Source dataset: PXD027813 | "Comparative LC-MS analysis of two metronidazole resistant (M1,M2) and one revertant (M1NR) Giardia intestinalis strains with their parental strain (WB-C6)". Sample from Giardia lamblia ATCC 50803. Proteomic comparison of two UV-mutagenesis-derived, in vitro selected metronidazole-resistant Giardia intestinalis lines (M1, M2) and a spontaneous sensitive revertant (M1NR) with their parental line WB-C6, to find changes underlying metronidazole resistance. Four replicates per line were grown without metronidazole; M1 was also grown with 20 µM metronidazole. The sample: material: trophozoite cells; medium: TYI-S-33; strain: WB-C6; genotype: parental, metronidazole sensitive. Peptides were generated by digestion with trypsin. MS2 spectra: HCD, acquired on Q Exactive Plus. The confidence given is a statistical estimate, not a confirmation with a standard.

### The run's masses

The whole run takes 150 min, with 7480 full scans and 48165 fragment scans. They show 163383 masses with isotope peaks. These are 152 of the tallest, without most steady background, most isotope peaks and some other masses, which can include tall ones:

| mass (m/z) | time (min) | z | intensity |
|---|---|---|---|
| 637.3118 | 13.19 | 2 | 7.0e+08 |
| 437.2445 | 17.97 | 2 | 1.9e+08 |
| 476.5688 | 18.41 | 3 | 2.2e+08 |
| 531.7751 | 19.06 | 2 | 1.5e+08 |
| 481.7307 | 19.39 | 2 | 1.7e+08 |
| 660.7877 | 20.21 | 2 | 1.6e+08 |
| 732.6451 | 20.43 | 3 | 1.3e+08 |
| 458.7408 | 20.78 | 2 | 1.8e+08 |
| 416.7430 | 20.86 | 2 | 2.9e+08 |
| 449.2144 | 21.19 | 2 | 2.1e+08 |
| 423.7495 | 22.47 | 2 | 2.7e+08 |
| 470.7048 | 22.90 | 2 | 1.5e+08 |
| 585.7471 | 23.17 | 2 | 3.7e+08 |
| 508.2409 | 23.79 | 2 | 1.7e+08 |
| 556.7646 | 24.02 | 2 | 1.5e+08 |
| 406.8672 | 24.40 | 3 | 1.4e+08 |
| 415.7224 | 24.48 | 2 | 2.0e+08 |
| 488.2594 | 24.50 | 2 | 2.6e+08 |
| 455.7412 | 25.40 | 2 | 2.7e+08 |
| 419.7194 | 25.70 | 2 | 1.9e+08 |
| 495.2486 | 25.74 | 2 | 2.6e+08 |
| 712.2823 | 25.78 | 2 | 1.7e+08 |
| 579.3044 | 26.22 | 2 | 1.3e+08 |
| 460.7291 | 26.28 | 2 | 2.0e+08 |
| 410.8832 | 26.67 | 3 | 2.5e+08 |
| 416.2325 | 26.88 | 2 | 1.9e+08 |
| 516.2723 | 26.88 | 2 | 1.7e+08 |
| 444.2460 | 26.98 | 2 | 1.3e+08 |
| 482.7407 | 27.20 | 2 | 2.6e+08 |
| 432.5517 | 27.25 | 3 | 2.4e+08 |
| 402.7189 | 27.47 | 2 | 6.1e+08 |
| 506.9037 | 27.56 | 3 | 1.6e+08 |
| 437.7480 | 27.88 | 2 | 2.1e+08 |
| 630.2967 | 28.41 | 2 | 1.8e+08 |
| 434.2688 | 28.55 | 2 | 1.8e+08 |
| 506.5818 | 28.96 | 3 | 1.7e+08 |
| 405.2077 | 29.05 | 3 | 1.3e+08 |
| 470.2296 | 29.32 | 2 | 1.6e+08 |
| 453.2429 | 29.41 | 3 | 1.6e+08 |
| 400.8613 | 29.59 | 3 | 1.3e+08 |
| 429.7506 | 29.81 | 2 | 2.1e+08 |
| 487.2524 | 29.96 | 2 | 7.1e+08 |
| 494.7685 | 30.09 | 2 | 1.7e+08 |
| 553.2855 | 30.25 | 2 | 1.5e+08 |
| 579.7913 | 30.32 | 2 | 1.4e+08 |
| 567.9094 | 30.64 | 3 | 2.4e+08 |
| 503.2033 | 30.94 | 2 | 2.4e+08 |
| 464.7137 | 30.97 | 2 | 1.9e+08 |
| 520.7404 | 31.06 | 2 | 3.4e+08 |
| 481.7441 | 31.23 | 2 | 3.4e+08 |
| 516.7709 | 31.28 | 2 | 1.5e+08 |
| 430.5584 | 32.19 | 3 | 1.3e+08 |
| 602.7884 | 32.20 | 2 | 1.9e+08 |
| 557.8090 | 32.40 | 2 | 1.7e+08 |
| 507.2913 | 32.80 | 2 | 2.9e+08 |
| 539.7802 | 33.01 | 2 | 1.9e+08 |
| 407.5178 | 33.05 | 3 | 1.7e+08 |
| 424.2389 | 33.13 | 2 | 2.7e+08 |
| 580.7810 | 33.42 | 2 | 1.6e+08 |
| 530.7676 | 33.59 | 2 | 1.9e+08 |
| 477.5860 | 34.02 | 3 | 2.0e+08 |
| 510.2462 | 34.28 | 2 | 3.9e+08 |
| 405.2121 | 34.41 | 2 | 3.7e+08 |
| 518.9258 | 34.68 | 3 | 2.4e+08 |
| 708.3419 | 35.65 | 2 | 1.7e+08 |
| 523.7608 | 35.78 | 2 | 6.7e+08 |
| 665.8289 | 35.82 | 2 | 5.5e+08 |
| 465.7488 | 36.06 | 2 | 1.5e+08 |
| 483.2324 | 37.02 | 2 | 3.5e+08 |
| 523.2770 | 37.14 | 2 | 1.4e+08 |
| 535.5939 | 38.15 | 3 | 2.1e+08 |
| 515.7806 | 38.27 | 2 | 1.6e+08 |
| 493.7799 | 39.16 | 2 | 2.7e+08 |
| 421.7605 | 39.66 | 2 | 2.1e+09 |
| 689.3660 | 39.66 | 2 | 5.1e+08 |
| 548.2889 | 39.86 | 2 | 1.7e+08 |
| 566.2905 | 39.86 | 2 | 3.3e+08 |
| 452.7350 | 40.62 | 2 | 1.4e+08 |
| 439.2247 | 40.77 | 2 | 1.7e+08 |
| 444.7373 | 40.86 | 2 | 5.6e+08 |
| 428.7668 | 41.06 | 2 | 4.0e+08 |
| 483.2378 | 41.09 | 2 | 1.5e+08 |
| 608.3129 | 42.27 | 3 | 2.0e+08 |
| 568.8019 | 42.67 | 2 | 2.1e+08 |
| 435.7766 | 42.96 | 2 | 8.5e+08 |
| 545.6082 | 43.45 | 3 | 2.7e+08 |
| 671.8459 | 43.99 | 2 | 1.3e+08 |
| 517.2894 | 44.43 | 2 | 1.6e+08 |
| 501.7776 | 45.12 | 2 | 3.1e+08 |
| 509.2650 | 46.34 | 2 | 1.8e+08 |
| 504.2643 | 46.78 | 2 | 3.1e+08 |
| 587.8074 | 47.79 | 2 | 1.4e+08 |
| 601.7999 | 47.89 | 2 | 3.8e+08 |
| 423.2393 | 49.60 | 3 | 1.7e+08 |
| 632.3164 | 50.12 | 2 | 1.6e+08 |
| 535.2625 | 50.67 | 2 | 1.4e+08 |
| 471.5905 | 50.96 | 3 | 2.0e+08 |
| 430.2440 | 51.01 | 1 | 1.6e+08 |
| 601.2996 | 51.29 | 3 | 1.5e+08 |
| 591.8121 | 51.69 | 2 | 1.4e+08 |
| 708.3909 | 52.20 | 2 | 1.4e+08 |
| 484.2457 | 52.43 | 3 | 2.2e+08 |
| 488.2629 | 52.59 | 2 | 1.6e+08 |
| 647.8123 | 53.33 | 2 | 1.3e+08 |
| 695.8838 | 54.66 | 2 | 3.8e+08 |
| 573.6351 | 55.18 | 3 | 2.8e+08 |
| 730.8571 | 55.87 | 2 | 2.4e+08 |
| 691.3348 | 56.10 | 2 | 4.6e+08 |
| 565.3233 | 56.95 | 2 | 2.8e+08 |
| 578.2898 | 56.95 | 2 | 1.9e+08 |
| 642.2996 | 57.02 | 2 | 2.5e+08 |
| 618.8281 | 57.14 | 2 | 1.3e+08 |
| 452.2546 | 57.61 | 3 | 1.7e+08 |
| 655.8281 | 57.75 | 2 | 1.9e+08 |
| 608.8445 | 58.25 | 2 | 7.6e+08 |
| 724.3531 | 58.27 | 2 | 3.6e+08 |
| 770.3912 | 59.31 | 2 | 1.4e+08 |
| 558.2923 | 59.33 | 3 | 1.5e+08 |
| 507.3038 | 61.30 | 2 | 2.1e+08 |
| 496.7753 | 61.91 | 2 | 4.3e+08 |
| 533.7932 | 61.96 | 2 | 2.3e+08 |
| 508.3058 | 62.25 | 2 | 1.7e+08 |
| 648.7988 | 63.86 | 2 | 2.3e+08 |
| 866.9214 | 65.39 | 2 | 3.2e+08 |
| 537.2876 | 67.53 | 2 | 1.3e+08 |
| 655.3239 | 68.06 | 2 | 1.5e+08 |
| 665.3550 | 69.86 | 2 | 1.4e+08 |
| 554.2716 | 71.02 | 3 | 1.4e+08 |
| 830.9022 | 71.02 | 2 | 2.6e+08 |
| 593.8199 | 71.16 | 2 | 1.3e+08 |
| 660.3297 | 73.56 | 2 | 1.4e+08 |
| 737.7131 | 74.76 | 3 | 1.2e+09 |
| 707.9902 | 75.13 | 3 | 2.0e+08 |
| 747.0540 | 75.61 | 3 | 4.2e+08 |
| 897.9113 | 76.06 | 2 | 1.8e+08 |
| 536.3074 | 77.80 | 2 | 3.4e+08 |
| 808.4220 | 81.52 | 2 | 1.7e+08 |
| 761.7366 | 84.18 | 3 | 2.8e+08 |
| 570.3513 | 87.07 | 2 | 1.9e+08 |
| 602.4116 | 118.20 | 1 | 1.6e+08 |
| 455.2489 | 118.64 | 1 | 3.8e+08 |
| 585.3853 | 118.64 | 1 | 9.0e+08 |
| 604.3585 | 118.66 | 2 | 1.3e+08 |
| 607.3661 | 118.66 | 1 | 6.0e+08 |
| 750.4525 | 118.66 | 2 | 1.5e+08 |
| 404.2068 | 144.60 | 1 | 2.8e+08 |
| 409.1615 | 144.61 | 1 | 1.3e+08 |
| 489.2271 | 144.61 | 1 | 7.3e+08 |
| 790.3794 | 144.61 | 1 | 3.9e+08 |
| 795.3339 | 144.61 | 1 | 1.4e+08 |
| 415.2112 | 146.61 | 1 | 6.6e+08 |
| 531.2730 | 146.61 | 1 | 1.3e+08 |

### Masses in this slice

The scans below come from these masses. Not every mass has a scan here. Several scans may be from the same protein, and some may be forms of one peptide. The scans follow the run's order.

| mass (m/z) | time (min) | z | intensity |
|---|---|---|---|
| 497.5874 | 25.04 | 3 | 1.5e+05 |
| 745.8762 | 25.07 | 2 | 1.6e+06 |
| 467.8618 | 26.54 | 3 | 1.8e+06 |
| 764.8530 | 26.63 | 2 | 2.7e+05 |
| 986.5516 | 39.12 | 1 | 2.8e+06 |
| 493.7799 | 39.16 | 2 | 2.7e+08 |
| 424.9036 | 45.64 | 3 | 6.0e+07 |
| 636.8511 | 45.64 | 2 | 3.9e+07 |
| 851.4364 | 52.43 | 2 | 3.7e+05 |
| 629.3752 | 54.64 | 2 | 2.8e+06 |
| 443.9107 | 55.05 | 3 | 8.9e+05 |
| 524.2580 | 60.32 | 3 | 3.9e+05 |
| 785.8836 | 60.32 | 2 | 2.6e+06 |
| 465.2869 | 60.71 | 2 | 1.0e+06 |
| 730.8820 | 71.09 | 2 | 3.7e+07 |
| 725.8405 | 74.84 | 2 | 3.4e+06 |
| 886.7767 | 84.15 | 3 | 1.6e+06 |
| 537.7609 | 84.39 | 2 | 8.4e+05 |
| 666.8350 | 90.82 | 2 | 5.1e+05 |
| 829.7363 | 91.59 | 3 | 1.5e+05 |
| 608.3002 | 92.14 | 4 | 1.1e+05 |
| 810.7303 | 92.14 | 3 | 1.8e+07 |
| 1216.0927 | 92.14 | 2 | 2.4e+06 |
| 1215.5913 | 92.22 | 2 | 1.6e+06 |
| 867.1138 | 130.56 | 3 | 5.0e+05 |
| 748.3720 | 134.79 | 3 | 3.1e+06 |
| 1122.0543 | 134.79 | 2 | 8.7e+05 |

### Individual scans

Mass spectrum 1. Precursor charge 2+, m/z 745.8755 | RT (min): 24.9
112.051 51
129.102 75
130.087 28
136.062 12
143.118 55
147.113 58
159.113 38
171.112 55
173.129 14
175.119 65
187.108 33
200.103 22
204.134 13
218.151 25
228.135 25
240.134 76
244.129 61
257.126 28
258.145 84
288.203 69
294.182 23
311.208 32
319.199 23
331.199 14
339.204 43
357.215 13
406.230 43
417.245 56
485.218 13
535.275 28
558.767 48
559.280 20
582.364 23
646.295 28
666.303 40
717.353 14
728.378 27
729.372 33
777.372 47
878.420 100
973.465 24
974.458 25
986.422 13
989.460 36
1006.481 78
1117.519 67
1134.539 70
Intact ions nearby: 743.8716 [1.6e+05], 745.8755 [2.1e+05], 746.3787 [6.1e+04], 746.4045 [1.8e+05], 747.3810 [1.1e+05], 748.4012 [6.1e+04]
Match: GLSVQQTNQESTAK
Assignment confidence: firm
Annotated peaks: 129.102 [y1-H2O]; 130.087 [y1-NH3]; 143.118 [a2]; 147.113 [y1]; 159.113 [int SV-CO]; 171.112 [b2]; 187.108 [int SV]; 218.151 [y2]; 228.135 [int VQ]; 240.134 [b3-H2O]; 257.126 [int QQ]; 258.145 [b3]; 319.199 [y3]; 339.204 [b4-H2O]; 357.215 [b4]; 406.230 [y4]; 535.275 [y5]; 558.767 [y10-H2O^2+]; 646.295 [y6-NH3]; 717.353 [y13^2+]; 777.372 [y7]; 878.420 [y8]; 989.460 [y9-NH3]; 1006.481 [y9]; 1117.519 [y10-NH3]; 1134.539 [y10]

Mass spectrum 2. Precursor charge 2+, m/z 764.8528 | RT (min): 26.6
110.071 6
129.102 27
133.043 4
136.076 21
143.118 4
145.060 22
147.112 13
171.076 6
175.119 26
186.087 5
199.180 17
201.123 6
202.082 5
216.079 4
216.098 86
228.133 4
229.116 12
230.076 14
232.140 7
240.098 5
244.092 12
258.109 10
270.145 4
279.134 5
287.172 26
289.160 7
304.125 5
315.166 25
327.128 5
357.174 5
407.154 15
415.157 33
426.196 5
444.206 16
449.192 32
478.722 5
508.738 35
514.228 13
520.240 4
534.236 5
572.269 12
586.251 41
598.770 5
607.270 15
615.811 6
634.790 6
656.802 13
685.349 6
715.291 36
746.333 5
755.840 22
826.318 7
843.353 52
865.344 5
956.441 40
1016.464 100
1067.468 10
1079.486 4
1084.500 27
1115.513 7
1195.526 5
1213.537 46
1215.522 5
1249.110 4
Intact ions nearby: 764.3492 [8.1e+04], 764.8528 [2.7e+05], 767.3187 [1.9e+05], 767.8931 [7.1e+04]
Match: SGAVEQLQEHC[Carbamidomethyl]NR isolated at M+1
Assignment confidence: firm
Annotated peaks: 110.071 [imm(H)]; 133.043 [imm(C(cam))]; 145.060 [b2]; 175.119 [y1]; 201.123 [int VE-CO]; 216.098 [b3]; 228.133 [int GAV]; 229.116 [int VE]; 240.098 [int EQ-H2O]; 258.109 [int EQ]; 287.172 [a4]; 289.160 [y2]; 315.166 [b4]; 357.174 [int VEQ]; 426.196 [b5-H2O]; 444.206 [b5]; 449.192 [y3]; 478.722 [y7^2+]; 534.236 [y8-NH3^2+]; 572.269 [b6]; 586.251 [y4]; 607.270 [y9^2+]; 656.802 [y10^2+]; 685.349 [b7]; 715.291 [y5]; 755.840 [parent-NH3^2+]; 826.318 [y6-NH3]; 843.353 [y6]; 956.441 [y7]; 1067.468 [y8-NH3]; 1084.500 [y8]; 1195.526 [y9-H2O]; 1213.537 [y9]

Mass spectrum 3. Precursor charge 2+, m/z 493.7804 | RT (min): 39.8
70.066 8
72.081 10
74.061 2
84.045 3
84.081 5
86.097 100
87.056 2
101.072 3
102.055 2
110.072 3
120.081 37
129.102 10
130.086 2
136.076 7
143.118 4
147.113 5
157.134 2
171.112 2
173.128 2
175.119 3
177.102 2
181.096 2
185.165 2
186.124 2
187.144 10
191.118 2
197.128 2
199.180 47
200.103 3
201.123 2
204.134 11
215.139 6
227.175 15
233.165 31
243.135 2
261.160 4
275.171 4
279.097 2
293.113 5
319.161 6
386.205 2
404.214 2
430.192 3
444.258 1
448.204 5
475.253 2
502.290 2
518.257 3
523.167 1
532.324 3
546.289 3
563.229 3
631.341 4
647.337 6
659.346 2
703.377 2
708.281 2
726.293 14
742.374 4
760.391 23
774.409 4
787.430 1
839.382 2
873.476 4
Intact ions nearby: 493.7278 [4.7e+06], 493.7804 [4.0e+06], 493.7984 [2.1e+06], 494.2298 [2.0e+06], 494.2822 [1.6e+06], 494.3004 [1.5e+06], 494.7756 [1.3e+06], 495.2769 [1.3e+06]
Match: LIELNEGAK
Assignment confidence: firm
Annotated peaks: 84.045 [imm(E-H2O)]; 84.081 [imm(K-NH3)]; 86.097 [imm(L/I)]; 87.056 [imm(N)]; 102.055 [imm(E)]; 129.102 [y1-H2O]; 130.086 [y1-NH3]; 147.113 [y1]; 199.180 [a2]; 201.123 [y2-NH3]; 215.139 [int IE-CO]; 227.175 [b2]; 243.135 [int IE]; 275.171 [y3]; 386.205 [y4-H2O]; 404.214 [y4]; 518.257 [y5]; 631.341 [y6]; 742.374 [y7-H2O]; 760.391 [y7]; 873.476 [y8]

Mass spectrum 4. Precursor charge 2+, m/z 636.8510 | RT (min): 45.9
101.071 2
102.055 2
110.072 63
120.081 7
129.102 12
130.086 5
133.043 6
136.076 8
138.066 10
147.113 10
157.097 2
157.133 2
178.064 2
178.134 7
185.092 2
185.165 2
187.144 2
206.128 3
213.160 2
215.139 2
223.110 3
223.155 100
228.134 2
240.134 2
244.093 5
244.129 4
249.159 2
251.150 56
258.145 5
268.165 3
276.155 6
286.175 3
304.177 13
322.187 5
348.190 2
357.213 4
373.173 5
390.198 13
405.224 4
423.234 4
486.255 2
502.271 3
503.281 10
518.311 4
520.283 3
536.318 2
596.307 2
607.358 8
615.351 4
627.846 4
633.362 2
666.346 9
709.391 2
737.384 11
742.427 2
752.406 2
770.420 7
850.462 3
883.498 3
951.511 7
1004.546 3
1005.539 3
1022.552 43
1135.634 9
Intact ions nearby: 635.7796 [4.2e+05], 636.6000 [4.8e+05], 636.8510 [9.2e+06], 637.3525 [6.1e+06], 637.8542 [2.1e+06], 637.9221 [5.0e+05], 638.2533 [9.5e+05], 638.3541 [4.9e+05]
Match: HIATIAYLNEK
Assignment confidence: firm
Annotated peaks: 102.055 [imm(E)]; 110.072 [imm(H)]; 129.102 [y1-H2O]; 130.086 [y1-NH3]; 136.076 [imm(Y)]; 147.113 [y1]; 187.144 [int TI-CO]; 215.139 [int TI]; 223.155 [a2]; 228.134 [int LN]; 244.093 [int NE]; 251.150 [b2]; 258.145 [y2-H2O]; 268.165 [int IAT-H2O]; 276.155 [y2]; 286.175 [int IAT]; 322.187 [b3]; 348.190 [int IAY]; 357.213 [int ATIA]; 373.173 [y3-NH3]; 390.198 [y3]; 405.224 [b4-H2O]; 423.234 [b4]; 486.255 [y4-NH3]; 503.281 [y4]; 518.311 [b5-H2O]; 536.318 [b5]; 607.358 [b6]; 627.846 [parent-H2O^2+]; 666.346 [y5]; 737.384 [y6]; 742.427 [a7]; 752.406 [b7-H2O]; 770.420 [b7]; 850.462 [y7]; 883.498 [b8]; 951.511 [y8]; 1004.546 [y9-H2O]; 1022.552 [y9]; 1135.634 [y10]

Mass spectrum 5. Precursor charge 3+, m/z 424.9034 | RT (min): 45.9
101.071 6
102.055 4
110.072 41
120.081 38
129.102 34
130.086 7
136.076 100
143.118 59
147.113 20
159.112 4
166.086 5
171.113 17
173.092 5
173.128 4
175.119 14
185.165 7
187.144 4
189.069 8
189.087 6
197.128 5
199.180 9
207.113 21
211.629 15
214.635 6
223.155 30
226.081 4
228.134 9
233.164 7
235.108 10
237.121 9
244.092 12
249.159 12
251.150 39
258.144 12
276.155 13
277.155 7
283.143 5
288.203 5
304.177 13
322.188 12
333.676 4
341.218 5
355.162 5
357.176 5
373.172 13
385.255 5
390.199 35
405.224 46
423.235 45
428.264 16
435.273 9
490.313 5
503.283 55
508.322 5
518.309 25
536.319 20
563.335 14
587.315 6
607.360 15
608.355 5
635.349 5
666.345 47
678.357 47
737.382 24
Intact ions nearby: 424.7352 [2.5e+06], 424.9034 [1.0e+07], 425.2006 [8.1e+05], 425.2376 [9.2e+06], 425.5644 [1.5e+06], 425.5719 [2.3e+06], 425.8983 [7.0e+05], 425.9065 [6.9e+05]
Same neutral mass as scan 4, in a different charge state and at about the same time. Shared peaks include that scan's b5, b6, y1, y2, y3, y4, y5 and y6.
Match: HIATIAYLNEK
Assignment confidence: firm
Annotated peaks: 102.055 [imm(E)]; 110.072 [imm(H)]; 129.102 [y1-H2O]; 130.086 [y1-NH3]; 136.076 [imm(Y)]; 147.113 [y1]; 173.092 [int AT]; 207.113 [int AY-CO]; 223.155 [a2]; 226.081 [int NE-H2O]; 228.134 [int LN]; 235.108 [int AY]; 244.092 [int NE]; 249.159 [int YL-CO]; 251.150 [b2]; 258.144 [y2-H2O]; 276.155 [y2]; 277.155 [int YL]; 322.188 [b3]; 333.676 [y5^2+]; 357.176 [int LNE]; 373.172 [y3-NH3]; 390.199 [y3]; 405.224 [b4-H2O]; 423.235 [b4]; 503.283 [y4]; 508.322 [a5]; 518.309 [b5-H2O]; 536.319 [b5]; 607.360 [b6]; 666.345 [y5]; 737.382 [y6]

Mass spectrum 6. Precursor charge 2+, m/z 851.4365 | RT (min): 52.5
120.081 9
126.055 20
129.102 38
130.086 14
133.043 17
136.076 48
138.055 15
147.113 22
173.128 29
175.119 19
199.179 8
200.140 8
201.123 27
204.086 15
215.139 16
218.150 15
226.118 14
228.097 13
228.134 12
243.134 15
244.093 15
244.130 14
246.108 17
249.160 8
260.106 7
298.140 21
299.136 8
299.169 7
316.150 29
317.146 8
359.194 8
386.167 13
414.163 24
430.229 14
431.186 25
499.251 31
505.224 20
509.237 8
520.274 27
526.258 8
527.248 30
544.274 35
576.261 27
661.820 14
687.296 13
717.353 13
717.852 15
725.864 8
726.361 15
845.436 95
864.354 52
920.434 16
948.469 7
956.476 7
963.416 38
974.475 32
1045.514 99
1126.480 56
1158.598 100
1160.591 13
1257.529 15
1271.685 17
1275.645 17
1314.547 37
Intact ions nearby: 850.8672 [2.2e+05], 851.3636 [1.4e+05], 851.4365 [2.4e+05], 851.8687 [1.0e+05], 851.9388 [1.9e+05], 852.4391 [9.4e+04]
Match: SSAANIIAEPEVSQASK
Assignment confidence: good
Annotated peaks: 129.102 [y1-H2O]; 130.086 [y1-NH3]; 147.113 [y1]; 228.097 [b3-H2O]; 246.108 [b3]; 298.140 [int AEP]; 299.136 [b4-H2O]; 299.169 [int ANI]; 316.150 [int EVS]; 317.146 [b4]; 414.163 [b5-NH3]; 431.186 [b5]; 520.274 [y5]; 526.258 [b6-H2O]; 527.248 [b6-NH3]; 544.274 [b6]; 845.436 [y8]; 956.476 [y9-H2O]; 974.475 [y9]; 1045.514 [y10]; 1158.598 [y11]; 1271.685 [y12]

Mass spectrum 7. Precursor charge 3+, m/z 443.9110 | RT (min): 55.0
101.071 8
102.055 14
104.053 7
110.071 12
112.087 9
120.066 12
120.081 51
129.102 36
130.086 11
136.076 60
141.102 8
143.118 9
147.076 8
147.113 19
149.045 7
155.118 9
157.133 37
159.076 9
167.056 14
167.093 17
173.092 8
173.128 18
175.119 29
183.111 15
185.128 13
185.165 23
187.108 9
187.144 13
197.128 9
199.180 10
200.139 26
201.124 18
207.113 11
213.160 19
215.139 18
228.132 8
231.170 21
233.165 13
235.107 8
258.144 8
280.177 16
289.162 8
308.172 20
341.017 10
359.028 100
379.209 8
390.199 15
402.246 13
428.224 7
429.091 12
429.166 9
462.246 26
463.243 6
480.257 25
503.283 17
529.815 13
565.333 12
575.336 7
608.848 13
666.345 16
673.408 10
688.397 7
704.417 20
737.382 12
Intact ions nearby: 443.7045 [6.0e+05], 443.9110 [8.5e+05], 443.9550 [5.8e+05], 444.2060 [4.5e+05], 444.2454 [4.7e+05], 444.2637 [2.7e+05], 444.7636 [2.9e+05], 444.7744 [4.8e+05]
Match: H[Carbamidomethyl]IATIAYLNEK
Assignment confidence: tentative
Could also be: [Carbamidomethyl]-HIATIAYLNEK (speculative)
Positional isomers that this scan does not fully resolve.
Annotated peaks, taking the likeliest candidate: 102.055 [imm(E)]; 110.071 [imm(H)]; 129.102 [y1-H2O]; 130.086 [y1-NH3]; 136.076 [imm(Y)]; 147.113 [y1]; 167.093 [a1]; 258.144 [y2-H2O]; 280.177 [a2]; 308.172 [b2]; 379.209 [b3]; 390.199 [y3]; 462.246 [b4-H2O]; 480.257 [b4]; 503.283 [y4]; 575.336 [b5-H2O]; 666.345 [y5]; 737.382 [y6]

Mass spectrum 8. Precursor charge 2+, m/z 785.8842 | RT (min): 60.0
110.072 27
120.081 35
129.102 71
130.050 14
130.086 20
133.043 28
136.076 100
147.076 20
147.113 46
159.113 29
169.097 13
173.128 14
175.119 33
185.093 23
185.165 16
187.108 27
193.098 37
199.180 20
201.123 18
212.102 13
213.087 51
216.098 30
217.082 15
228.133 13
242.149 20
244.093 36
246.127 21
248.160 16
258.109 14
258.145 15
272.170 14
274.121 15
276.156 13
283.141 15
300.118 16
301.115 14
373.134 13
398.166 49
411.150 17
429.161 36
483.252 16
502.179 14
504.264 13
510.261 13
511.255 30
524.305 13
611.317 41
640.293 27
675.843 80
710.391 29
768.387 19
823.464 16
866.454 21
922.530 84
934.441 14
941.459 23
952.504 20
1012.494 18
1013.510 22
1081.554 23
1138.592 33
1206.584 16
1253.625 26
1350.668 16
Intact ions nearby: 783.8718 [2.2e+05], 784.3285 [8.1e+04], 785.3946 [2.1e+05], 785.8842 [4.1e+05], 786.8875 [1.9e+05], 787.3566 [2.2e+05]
Match: GYPDSEPTTVLYTK
Assignment confidence: firm
Annotated peaks: 129.102 [y1-H2O]; 130.086 [y1-NH3]; 136.076 [imm(Y)]; 147.113 [y1]; 193.098 [a2]; 248.160 [y2]; 300.118 [int PDS]; 429.161 [int PDSE]; 524.305 [y4]; 675.843 [y12^2+]; 922.530 [y8]; 1138.592 [y10]; 1253.625 [y11]; 1350.668 [y12]

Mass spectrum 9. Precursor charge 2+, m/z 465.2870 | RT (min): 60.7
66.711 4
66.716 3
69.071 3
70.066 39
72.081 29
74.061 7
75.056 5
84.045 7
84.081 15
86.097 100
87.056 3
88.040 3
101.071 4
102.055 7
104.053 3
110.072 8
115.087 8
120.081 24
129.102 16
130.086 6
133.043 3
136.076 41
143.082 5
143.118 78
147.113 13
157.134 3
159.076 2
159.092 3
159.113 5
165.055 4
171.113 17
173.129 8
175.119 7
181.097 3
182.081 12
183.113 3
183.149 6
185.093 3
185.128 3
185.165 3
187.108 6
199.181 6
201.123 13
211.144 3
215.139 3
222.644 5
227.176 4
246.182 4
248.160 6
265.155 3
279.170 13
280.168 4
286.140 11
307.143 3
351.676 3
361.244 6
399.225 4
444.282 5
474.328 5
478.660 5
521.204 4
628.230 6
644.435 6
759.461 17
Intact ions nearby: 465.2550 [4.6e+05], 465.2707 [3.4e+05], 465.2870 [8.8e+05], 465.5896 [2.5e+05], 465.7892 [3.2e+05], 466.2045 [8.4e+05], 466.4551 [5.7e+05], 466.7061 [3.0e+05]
Match: GIDGIILTK
Assignment confidence: firm
Annotated peaks: 74.061 [imm(T)]; 84.081 [imm(K-NH3)]; 86.097 [imm(L/I)]; 88.040 [imm(D)]; 129.102 [y1-H2O]; 130.086 [y1-NH3]; 143.118 [a2]; 147.113 [y1]; 171.113 [b2]; 199.181 [int II-CO]; 215.139 [int LT]; 227.176 [int II]; 248.160 [y2]; 286.140 [b3]; 361.244 [y3]; 399.225 [int IDGI]; 474.328 [y4]; 644.435 [y6]; 759.461 [y7]

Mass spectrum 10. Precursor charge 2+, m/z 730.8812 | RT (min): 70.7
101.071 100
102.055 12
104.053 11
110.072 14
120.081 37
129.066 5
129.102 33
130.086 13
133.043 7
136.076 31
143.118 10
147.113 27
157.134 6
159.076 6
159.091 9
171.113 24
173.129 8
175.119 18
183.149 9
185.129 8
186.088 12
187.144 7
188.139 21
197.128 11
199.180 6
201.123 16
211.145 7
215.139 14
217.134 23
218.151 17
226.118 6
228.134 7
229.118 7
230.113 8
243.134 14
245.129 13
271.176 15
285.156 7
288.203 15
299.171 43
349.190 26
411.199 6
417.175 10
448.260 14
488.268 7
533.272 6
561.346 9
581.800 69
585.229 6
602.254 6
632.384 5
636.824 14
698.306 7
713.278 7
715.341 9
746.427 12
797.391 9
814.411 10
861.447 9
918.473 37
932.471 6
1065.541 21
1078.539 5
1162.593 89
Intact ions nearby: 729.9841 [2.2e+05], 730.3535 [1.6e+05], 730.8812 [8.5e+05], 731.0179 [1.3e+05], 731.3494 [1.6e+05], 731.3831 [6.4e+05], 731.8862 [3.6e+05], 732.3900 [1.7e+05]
Match: IGQPFGDNALVMAK
Assignment confidence: firm
Annotated peaks: 101.071 [imm(Q)]; 104.053 [imm(M)]; 120.081 [imm(F)]; 129.102 [y1-H2O]; 130.086 [y1-NH3]; 143.118 [a2]; 147.113 [y1]; 157.134 [int AL-CO]; 171.113 [b2]; 185.129 [int AL]; 186.088 [int GQ]; 201.123 [y2-NH3]; 217.134 [int PF-CO]; 218.151 [y2]; 226.118 [int QP]; 245.129 [int PF]; 271.176 [a3]; 299.171 [b3]; 349.190 [y3]; 417.175 [int PFGD]; 448.260 [y4]; 533.272 [y10^2+]; 561.346 [y5]; 581.800 [y11^2+]; 602.254 [int PFGDNA]; 632.384 [y6]; 636.824 [y12-H2O^2+]; 715.341 [b7]; 746.427 [y7]; 861.447 [y8]; 918.473 [y9]; 1065.541 [y10]; 1162.593 [y11]

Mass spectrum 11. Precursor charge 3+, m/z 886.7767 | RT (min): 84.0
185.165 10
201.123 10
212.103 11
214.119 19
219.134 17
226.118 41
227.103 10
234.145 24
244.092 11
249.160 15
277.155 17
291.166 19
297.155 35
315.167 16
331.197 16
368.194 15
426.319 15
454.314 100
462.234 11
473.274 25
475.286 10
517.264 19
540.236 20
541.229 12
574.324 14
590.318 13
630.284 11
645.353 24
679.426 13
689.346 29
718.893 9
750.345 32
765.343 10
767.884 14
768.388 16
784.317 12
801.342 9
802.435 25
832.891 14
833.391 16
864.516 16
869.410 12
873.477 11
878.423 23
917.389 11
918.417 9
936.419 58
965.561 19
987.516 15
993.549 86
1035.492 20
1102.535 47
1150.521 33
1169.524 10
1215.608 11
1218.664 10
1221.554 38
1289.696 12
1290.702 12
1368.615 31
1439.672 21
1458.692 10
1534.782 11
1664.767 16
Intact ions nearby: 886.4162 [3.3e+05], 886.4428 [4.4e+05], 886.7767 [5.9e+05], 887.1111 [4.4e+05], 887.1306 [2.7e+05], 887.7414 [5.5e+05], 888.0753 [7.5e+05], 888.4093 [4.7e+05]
Match: ARIIPQGQEPQAFADVWC[Carbamidomethyl]DQISK isolated at M+1
Assignment confidence: firm
Annotated peaks: 201.123 [int IS]; 226.118 [int PQ]; 227.103 [int EP]; 234.145 [y2]; 244.092 [int DQ]; 297.155 [int PQA]; 426.319 [a4]; 454.314 [b4]; 475.286 [y4]; 590.318 [y5]; 630.284 [int PQAFAD]; 645.353 [b12^2+]; 679.426 [b6]; 718.893 [b13^2+]; 750.345 [y6]; 832.891 [y14^2+]; 833.391 [y14^2+ iso1]; 864.516 [b8]; 918.417 [y7-H2O]; 936.419 [y7]; 993.549 [b9]; 1035.492 [y8]; 1150.521 [y9]; 1215.608 [y21^2+]; 1218.664 [b11]; 1221.554 [y10]; 1289.696 [b12]; 1290.702 [b12 iso1]; 1368.615 [y11]; 1439.672 [y12]; 1664.767 [y14]

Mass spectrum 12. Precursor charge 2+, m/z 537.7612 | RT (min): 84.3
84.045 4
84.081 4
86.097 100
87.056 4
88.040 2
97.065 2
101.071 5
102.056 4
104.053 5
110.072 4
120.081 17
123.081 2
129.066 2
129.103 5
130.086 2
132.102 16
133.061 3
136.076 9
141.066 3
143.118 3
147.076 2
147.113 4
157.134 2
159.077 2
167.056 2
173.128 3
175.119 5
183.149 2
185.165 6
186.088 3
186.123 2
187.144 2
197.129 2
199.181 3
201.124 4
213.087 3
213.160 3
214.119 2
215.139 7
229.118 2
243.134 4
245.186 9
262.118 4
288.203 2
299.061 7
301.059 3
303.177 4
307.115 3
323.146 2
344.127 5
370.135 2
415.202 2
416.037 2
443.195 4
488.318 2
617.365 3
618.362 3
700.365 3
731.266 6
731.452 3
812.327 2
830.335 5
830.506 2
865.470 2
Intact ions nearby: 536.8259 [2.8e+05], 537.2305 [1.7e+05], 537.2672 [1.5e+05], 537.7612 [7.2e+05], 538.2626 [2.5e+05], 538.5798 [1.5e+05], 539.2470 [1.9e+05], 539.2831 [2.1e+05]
Match: GGASDPDMVLL
Assignment confidence: tentative
Annotated peaks: 86.097 [imm(L/I)]; 87.056 [a2]; 88.040 [imm(D)]; 101.071 [int GA-CO]; 104.053 [imm(M)]; 129.066 [int GA]; 132.102 [y1]; 141.066 [int AS-H2O]; 159.077 [int AS]; 185.165 [int VL-CO]; 186.088 [b3]; 213.087 [int DP]; 213.160 [int VL]; 245.186 [y2]; 344.127 [int PDM]; 370.135 [b5-H2O]; 443.195 [int PDMV]; 731.266 [b8]; 812.327 [b9-H2O]; 830.335 [b9]

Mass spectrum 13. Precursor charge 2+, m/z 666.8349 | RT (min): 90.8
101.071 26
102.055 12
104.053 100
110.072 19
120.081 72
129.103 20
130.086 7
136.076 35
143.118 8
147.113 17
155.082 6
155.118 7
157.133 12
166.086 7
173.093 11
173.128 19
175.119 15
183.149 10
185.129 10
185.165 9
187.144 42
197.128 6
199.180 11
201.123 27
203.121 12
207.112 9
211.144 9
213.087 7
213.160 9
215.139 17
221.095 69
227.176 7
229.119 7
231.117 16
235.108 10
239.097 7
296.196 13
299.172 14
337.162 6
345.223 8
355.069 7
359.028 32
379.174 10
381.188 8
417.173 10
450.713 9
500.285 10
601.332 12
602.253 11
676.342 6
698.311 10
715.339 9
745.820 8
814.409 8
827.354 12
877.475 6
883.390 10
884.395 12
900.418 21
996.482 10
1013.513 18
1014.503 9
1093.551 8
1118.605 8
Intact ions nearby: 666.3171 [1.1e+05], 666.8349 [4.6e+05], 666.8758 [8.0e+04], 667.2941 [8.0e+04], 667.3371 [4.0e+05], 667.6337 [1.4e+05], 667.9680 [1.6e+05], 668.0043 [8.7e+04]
Against scan 10, this peptide measures about 128.09 Da lighter. Shared peaks include that scan's b3 and b7. Moved by the same mass: that scan's y3 to 221.095 (y2 here).
Match: IGQPFGDNALVMA
Assignment confidence: good
Annotated peaks: 101.071 [imm(Q)]; 104.053 [imm(M)]; 120.081 [imm(F)]; 143.118 [a2]; 221.095 [y2]; 299.172 [b3]; 417.173 [int PFGD]; 602.253 [int PFGDNA]; 698.311 [b7-NH3]; 715.339 [b7]; 883.390 [b9-NH3]; 900.418 [b9]; 996.482 [b10-NH3]; 1013.513 [b10]

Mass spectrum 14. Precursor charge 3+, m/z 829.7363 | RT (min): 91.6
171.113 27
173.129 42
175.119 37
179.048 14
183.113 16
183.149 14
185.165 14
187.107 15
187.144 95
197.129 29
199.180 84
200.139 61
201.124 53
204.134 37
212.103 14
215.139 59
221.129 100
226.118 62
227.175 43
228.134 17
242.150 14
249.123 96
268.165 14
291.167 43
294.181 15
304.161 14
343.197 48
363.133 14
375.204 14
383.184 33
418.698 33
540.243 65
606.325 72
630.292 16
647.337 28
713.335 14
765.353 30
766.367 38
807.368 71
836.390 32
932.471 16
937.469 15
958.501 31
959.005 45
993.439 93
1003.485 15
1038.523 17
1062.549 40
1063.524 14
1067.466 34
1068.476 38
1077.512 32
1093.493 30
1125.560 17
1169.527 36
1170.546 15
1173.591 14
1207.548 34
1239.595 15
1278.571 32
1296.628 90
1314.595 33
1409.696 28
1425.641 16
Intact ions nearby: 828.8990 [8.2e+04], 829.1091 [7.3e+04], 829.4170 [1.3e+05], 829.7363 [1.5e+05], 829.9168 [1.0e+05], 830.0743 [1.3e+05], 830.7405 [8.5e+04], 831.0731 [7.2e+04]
Match: not identified

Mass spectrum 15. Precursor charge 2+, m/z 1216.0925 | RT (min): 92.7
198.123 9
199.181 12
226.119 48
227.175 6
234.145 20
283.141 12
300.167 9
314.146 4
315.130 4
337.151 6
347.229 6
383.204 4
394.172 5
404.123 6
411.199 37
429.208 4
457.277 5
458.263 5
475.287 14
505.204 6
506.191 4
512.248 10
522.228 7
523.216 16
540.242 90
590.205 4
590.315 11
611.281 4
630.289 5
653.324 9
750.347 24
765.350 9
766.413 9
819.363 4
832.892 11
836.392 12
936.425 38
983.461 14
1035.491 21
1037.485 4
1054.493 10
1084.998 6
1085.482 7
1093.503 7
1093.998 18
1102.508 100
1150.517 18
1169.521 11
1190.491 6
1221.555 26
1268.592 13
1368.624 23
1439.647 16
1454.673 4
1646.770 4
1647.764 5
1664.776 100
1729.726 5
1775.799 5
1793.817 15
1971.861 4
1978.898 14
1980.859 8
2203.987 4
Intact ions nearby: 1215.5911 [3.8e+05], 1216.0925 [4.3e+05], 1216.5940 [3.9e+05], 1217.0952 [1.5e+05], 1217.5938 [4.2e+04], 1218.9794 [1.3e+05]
Match: IIPQGQEPQAFADVWC[Carbamidomethyl]DQISK isolated at M+1
Assignment confidence: firm
Annotated peaks: 198.123 [int PQ-CO]; 199.181 [a2]; 226.119 [int PQ]; 227.175 [b2]; 234.145 [y2]; 283.141 [int PQG]; 314.146 [int QGQ]; 315.130 [int GQE]; 347.229 [y3]; 404.123 [int C[Carbamidomethyl]DQ]; 411.199 [int PQGQ]; 457.277 [y4-H2O]; 458.263 [y4-NH3]; 475.287 [y4]; 540.242 [int PQGQE]; 590.205 [int WC[Carbamidomethyl]DQ]; 590.315 [y5]; 611.281 [y10^2+]; 630.289 [int PQAFAD]; 750.347 [y6]; 766.413 [b7]; 832.892 [y14^2+]; 936.425 [y7]; 1035.491 [y8]; 1093.503 [y19-H2O^2+]; 1093.998 [y19-NH3^2+]; 1102.508 [y19^2+]; 1150.517 [y9]; 1221.555 [y10]; 1368.624 [y11]; 1646.770 [y14-H2O]; 1647.764 [y14-H2O iso1]; 1664.776 [y14]; 1775.799 [y15-H2O]; 1793.817 [y15]; 1978.898 [y17]

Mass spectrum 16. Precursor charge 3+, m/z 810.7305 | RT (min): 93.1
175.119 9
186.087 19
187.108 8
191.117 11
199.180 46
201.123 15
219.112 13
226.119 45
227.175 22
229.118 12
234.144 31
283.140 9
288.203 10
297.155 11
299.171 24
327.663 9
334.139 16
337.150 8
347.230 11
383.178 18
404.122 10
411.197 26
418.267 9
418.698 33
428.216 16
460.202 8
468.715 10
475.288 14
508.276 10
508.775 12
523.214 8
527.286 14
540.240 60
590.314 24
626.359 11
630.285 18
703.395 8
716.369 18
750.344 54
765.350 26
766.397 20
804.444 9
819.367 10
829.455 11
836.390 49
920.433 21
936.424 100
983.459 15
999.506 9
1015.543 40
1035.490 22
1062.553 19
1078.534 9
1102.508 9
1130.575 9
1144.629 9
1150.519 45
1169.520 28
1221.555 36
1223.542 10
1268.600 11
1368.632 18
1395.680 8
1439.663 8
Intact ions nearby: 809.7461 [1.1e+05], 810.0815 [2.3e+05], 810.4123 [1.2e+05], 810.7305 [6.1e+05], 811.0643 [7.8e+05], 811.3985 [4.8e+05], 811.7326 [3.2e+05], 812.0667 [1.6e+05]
Match: IIPQGQEPQAFADVWC[Carbamidomethyl]DQISK
Assignment confidence: firm
Annotated peaks: 186.087 [int QG]; 191.117 [int AF-CO]; 199.180 [a2]; 201.123 [int IS]; 219.112 [int AF]; 226.119 [int PQ]; 227.175 [b2]; 234.144 [y2]; 283.140 [int PQG]; 297.155 [int PQA]; 334.139 [int FAD]; 347.230 [y3]; 404.122 [int C[Carbamidomethyl]DQ]; 411.197 [int PQGQ]; 460.202 [y7-NH3^2+]; 468.715 [y7^2+]; 475.288 [y4]; 540.240 [int PQGQE]; 590.314 [y5]; 630.285 [int PQAFAD]; 750.344 [y6]; 936.424 [y7]; 1035.490 [y8]; 1062.553 [b10]; 1102.508 [y19^2+]; 1150.519 [y9]; 1221.555 [y10]; 1368.632 [y11]; 1395.680 [b13]; 1439.663 [y12]

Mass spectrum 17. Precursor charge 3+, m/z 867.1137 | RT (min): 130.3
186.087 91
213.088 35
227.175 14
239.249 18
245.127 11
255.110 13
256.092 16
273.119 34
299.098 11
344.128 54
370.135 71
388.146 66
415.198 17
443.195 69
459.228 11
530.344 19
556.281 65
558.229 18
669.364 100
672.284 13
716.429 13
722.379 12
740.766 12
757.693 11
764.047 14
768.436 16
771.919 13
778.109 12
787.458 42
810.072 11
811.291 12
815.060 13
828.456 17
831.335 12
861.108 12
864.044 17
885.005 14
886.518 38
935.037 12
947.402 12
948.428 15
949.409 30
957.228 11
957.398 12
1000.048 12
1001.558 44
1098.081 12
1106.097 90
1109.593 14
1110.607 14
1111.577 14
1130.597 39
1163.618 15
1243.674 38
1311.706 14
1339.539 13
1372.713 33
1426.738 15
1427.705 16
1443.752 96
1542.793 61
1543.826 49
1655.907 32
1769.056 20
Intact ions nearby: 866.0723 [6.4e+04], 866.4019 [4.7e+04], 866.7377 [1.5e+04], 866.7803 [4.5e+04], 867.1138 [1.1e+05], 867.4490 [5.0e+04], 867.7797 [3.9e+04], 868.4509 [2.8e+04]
Match: GGASDPDMVLLVAEIEDVAWRIKN isolated at M+1
Assignment confidence: firm
Annotated peaks: 186.087 [b3]; 213.088 [int DP]; 227.175 [int LL]; 255.110 [b4-H2O]; 273.119 [b4]; 344.128 [int PDM]; 370.135 [b5-H2O]; 388.146 [b5]; 443.195 [int PDMV]; 459.228 [int DMVL]; 530.344 [y4]; 556.281 [int PDMVL]; 669.364 [int PDMVLL]; 716.429 [y5]; 722.379 [y12^2+]; 771.919 [y13^2+]; 787.458 [y6]; 828.456 [y14^2+]; 861.108 [parent-NH3^3+]; 885.005 [y15^2+]; 886.518 [y7]; 1000.048 [y17^2+]; 1001.558 [y8]; 1106.097 [y19^2+]; 1130.597 [y9]; 1163.618 [y20^2+]; 1243.674 [y10]; 1372.713 [y11]; 1426.738 [y12-NH3]; 1443.752 [y12]; 1655.907 [y14]

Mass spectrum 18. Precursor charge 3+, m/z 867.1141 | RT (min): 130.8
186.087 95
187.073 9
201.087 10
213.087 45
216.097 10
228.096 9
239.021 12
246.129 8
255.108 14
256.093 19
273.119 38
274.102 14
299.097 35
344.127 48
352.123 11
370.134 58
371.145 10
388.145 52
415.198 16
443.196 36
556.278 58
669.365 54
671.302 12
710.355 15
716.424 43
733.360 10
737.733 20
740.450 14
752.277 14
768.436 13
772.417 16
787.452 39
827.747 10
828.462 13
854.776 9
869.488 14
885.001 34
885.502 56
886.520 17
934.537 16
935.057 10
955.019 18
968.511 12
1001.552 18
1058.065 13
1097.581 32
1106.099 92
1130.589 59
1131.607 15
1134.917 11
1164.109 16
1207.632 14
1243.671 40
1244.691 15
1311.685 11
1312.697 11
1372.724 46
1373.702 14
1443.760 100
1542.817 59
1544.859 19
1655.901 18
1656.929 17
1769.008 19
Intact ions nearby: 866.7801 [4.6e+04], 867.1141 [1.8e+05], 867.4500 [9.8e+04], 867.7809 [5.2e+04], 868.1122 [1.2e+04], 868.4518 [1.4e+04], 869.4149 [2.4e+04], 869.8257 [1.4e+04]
Match: GGASDPDMVLLVAEIEDVAWRIKN isolated at M+1
Assignment confidence: firm
Annotated peaks: 186.087 [b3]; 201.087 [int AE]; 213.087 [int DP]; 216.097 [int GAS]; 255.108 [b4-H2O]; 256.093 [int ASD-H2O]; 273.119 [b4]; 274.102 [int ASD]; 344.127 [int PDM]; 370.134 [b5-H2O]; 388.145 [b5]; 443.196 [int PDMV]; 556.278 [int PDMVL]; 669.365 [int PDMVLL]; 716.424 [y5]; 787.452 [y6]; 828.462 [y14^2+]; 869.488 [y7-NH3]; 885.001 [y15^2+]; 885.502 [y15^2+ iso1]; 886.520 [y7]; 934.537 [y16^2+]; 1001.552 [y8]; 1097.581 [y19-NH3^2+]; 1106.099 [y19^2+]; 1130.589 [y9]; 1243.671 [y10]; 1372.724 [y11]; 1443.760 [y12]; 1542.817 [y13]; 1655.901 [y14]; 1769.008 [y15]

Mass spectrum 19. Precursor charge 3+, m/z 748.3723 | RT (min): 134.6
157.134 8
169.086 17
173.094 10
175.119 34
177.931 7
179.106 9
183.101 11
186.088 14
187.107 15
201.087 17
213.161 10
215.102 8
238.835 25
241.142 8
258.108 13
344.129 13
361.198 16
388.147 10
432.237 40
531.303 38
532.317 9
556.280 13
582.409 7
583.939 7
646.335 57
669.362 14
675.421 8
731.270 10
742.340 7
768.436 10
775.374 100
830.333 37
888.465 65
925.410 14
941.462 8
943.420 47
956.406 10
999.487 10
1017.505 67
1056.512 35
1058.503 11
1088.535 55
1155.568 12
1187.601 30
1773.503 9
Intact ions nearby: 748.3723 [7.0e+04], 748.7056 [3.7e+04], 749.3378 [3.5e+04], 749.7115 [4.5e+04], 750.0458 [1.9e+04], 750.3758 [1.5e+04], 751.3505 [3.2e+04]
Match: GGASDPDMVLLVAEIEDVAWR
Assignment confidence: firm
Annotated peaks: 173.094 [int AE-CO]; 175.119 [y1]; 186.088 [b3]; 187.107 [int DV-CO]; 201.087 [int AE]; 213.161 [int VL]; 215.102 [int DV]; 344.129 [int PDM]; 361.198 [y2]; 388.147 [b5]; 432.237 [y3]; 531.303 [y4]; 556.280 [int PDMVL]; 646.335 [y5]; 669.362 [int PDMVLL]; 731.270 [b8]; 775.374 [y6]; 830.333 [b9]; 888.465 [y7]; 925.410 [b10-H2O]; 943.420 [b10]; 999.487 [y8-H2O]; 1017.505 [y8]; 1056.512 [b11]; 1088.535 [y9]; 1155.568 [b12]; 1187.601 [y10]

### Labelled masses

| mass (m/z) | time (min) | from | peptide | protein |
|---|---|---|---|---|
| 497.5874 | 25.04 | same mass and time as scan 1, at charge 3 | GLSVQQTNQESTAK | Signal recognition particle receptor subunit alpha homolog (A8B5J6) |
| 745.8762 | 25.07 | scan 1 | GLSVQQTNQESTAK | Signal recognition particle receptor subunit alpha homolog (A8B5J6) |
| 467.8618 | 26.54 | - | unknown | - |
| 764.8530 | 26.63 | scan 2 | SGAVEQLQEHC[Carbamidomethyl]NR isolated at M+1 | Signal recognition particle receptor subunit alpha homolog (A8B5J6) |
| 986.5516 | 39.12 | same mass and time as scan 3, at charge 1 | LIELNEGAK | Pyridoxamine 5'-phosphate oxidase (A8BQ62) |
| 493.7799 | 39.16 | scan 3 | LIELNEGAK | Pyridoxamine 5'-phosphate oxidase (A8BQ62) |
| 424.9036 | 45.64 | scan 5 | HIATIAYLNEK | Pyridoxamine 5'-phosphate oxidase (A8BQ62) |
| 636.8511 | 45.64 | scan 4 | HIATIAYLNEK | Pyridoxamine 5'-phosphate oxidase (A8BQ62) |
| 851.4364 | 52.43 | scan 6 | SSAANIIAEPEVSQASK | Signal recognition particle receptor subunit alpha homolog (A8B5J6) |
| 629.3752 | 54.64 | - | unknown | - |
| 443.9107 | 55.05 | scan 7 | H[Carbamidomethyl]IATIAYLNEK (only a guess) | Pyridoxamine 5'-phosphate oxidase (A8BQ62), if the peptide is right |
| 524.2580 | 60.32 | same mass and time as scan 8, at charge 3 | GYPDSEPTTVLYTK | Pyridoxamine 5'-phosphate oxidase (A8BQ62) |
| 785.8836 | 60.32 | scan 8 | GYPDSEPTTVLYTK | Pyridoxamine 5'-phosphate oxidase (A8BQ62) |
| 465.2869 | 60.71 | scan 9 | GIDGIILTK | Signal recognition particle receptor subunit alpha homolog (A8B5J6) |
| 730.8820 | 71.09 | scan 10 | IGQPFGDNALVMAK | Pyridoxamine 5'-phosphate oxidase (A8BQ62) |
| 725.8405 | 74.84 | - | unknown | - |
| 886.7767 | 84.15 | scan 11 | ARIIPQGQEPQAFADVWC[Carbamidomethyl]DQISK isolated at M+1 | Pyridoxamine 5'-phosphate oxidase (A8BQ62) |
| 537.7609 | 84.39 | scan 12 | GGASDPDMVLL (uncertain) | Pyridoxamine 5'-phosphate oxidase (A8BQ62), if the peptide is right |
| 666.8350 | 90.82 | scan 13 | IGQPFGDNALVMA | Pyridoxamine 5'-phosphate oxidase (A8BQ62) |
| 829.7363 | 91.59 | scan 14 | unknown | - |
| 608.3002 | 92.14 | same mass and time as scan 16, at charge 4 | IIPQGQEPQAFADVWC[Carbamidomethyl]DQISK | Pyridoxamine 5'-phosphate oxidase (A8BQ62) |
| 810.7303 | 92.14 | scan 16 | IIPQGQEPQAFADVWC[Carbamidomethyl]DQISK | Pyridoxamine 5'-phosphate oxidase (A8BQ62) |
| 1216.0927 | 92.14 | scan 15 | IIPQGQEPQAFADVWC[Carbamidomethyl]DQISK isolated at M+1 | Pyridoxamine 5'-phosphate oxidase (A8BQ62) |
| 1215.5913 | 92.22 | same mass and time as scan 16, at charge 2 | IIPQGQEPQAFADVWC[Carbamidomethyl]DQISK | Pyridoxamine 5'-phosphate oxidase (A8BQ62) |
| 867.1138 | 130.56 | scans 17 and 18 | GGASDPDMVLLVAEIEDVAWRIKN isolated at M+1 | Pyridoxamine 5'-phosphate oxidase (A8BQ62) |
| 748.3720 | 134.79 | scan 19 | GGASDPDMVLLVAEIEDVAWR | Pyridoxamine 5'-phosphate oxidase (A8BQ62) |
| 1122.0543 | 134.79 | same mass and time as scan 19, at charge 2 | GGASDPDMVLLVAEIEDVAWR | Pyridoxamine 5'-phosphate oxidase (A8BQ62) |

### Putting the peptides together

- Scans 1, 2, 6 and 9: 4 peptides of Signal recognition particle receptor subunit alpha homolog (GL50803_0014856, A8B5J6). These scans cover residues 133-146, 232-248, 408-420 and 514-522 of its 571 residues.
- Scans 3, 4, 5, 8, 10, 11, 13, 15, 16, 17, 18 and 19: 9 peptides of Pyridoxamine 5'-phosphate oxidase (GL50803_005810, A8BQ62). These scans cover residues 6-39, 68-104 and 108-131 of its 131 residues. Scans 7 and 12 may belong here too.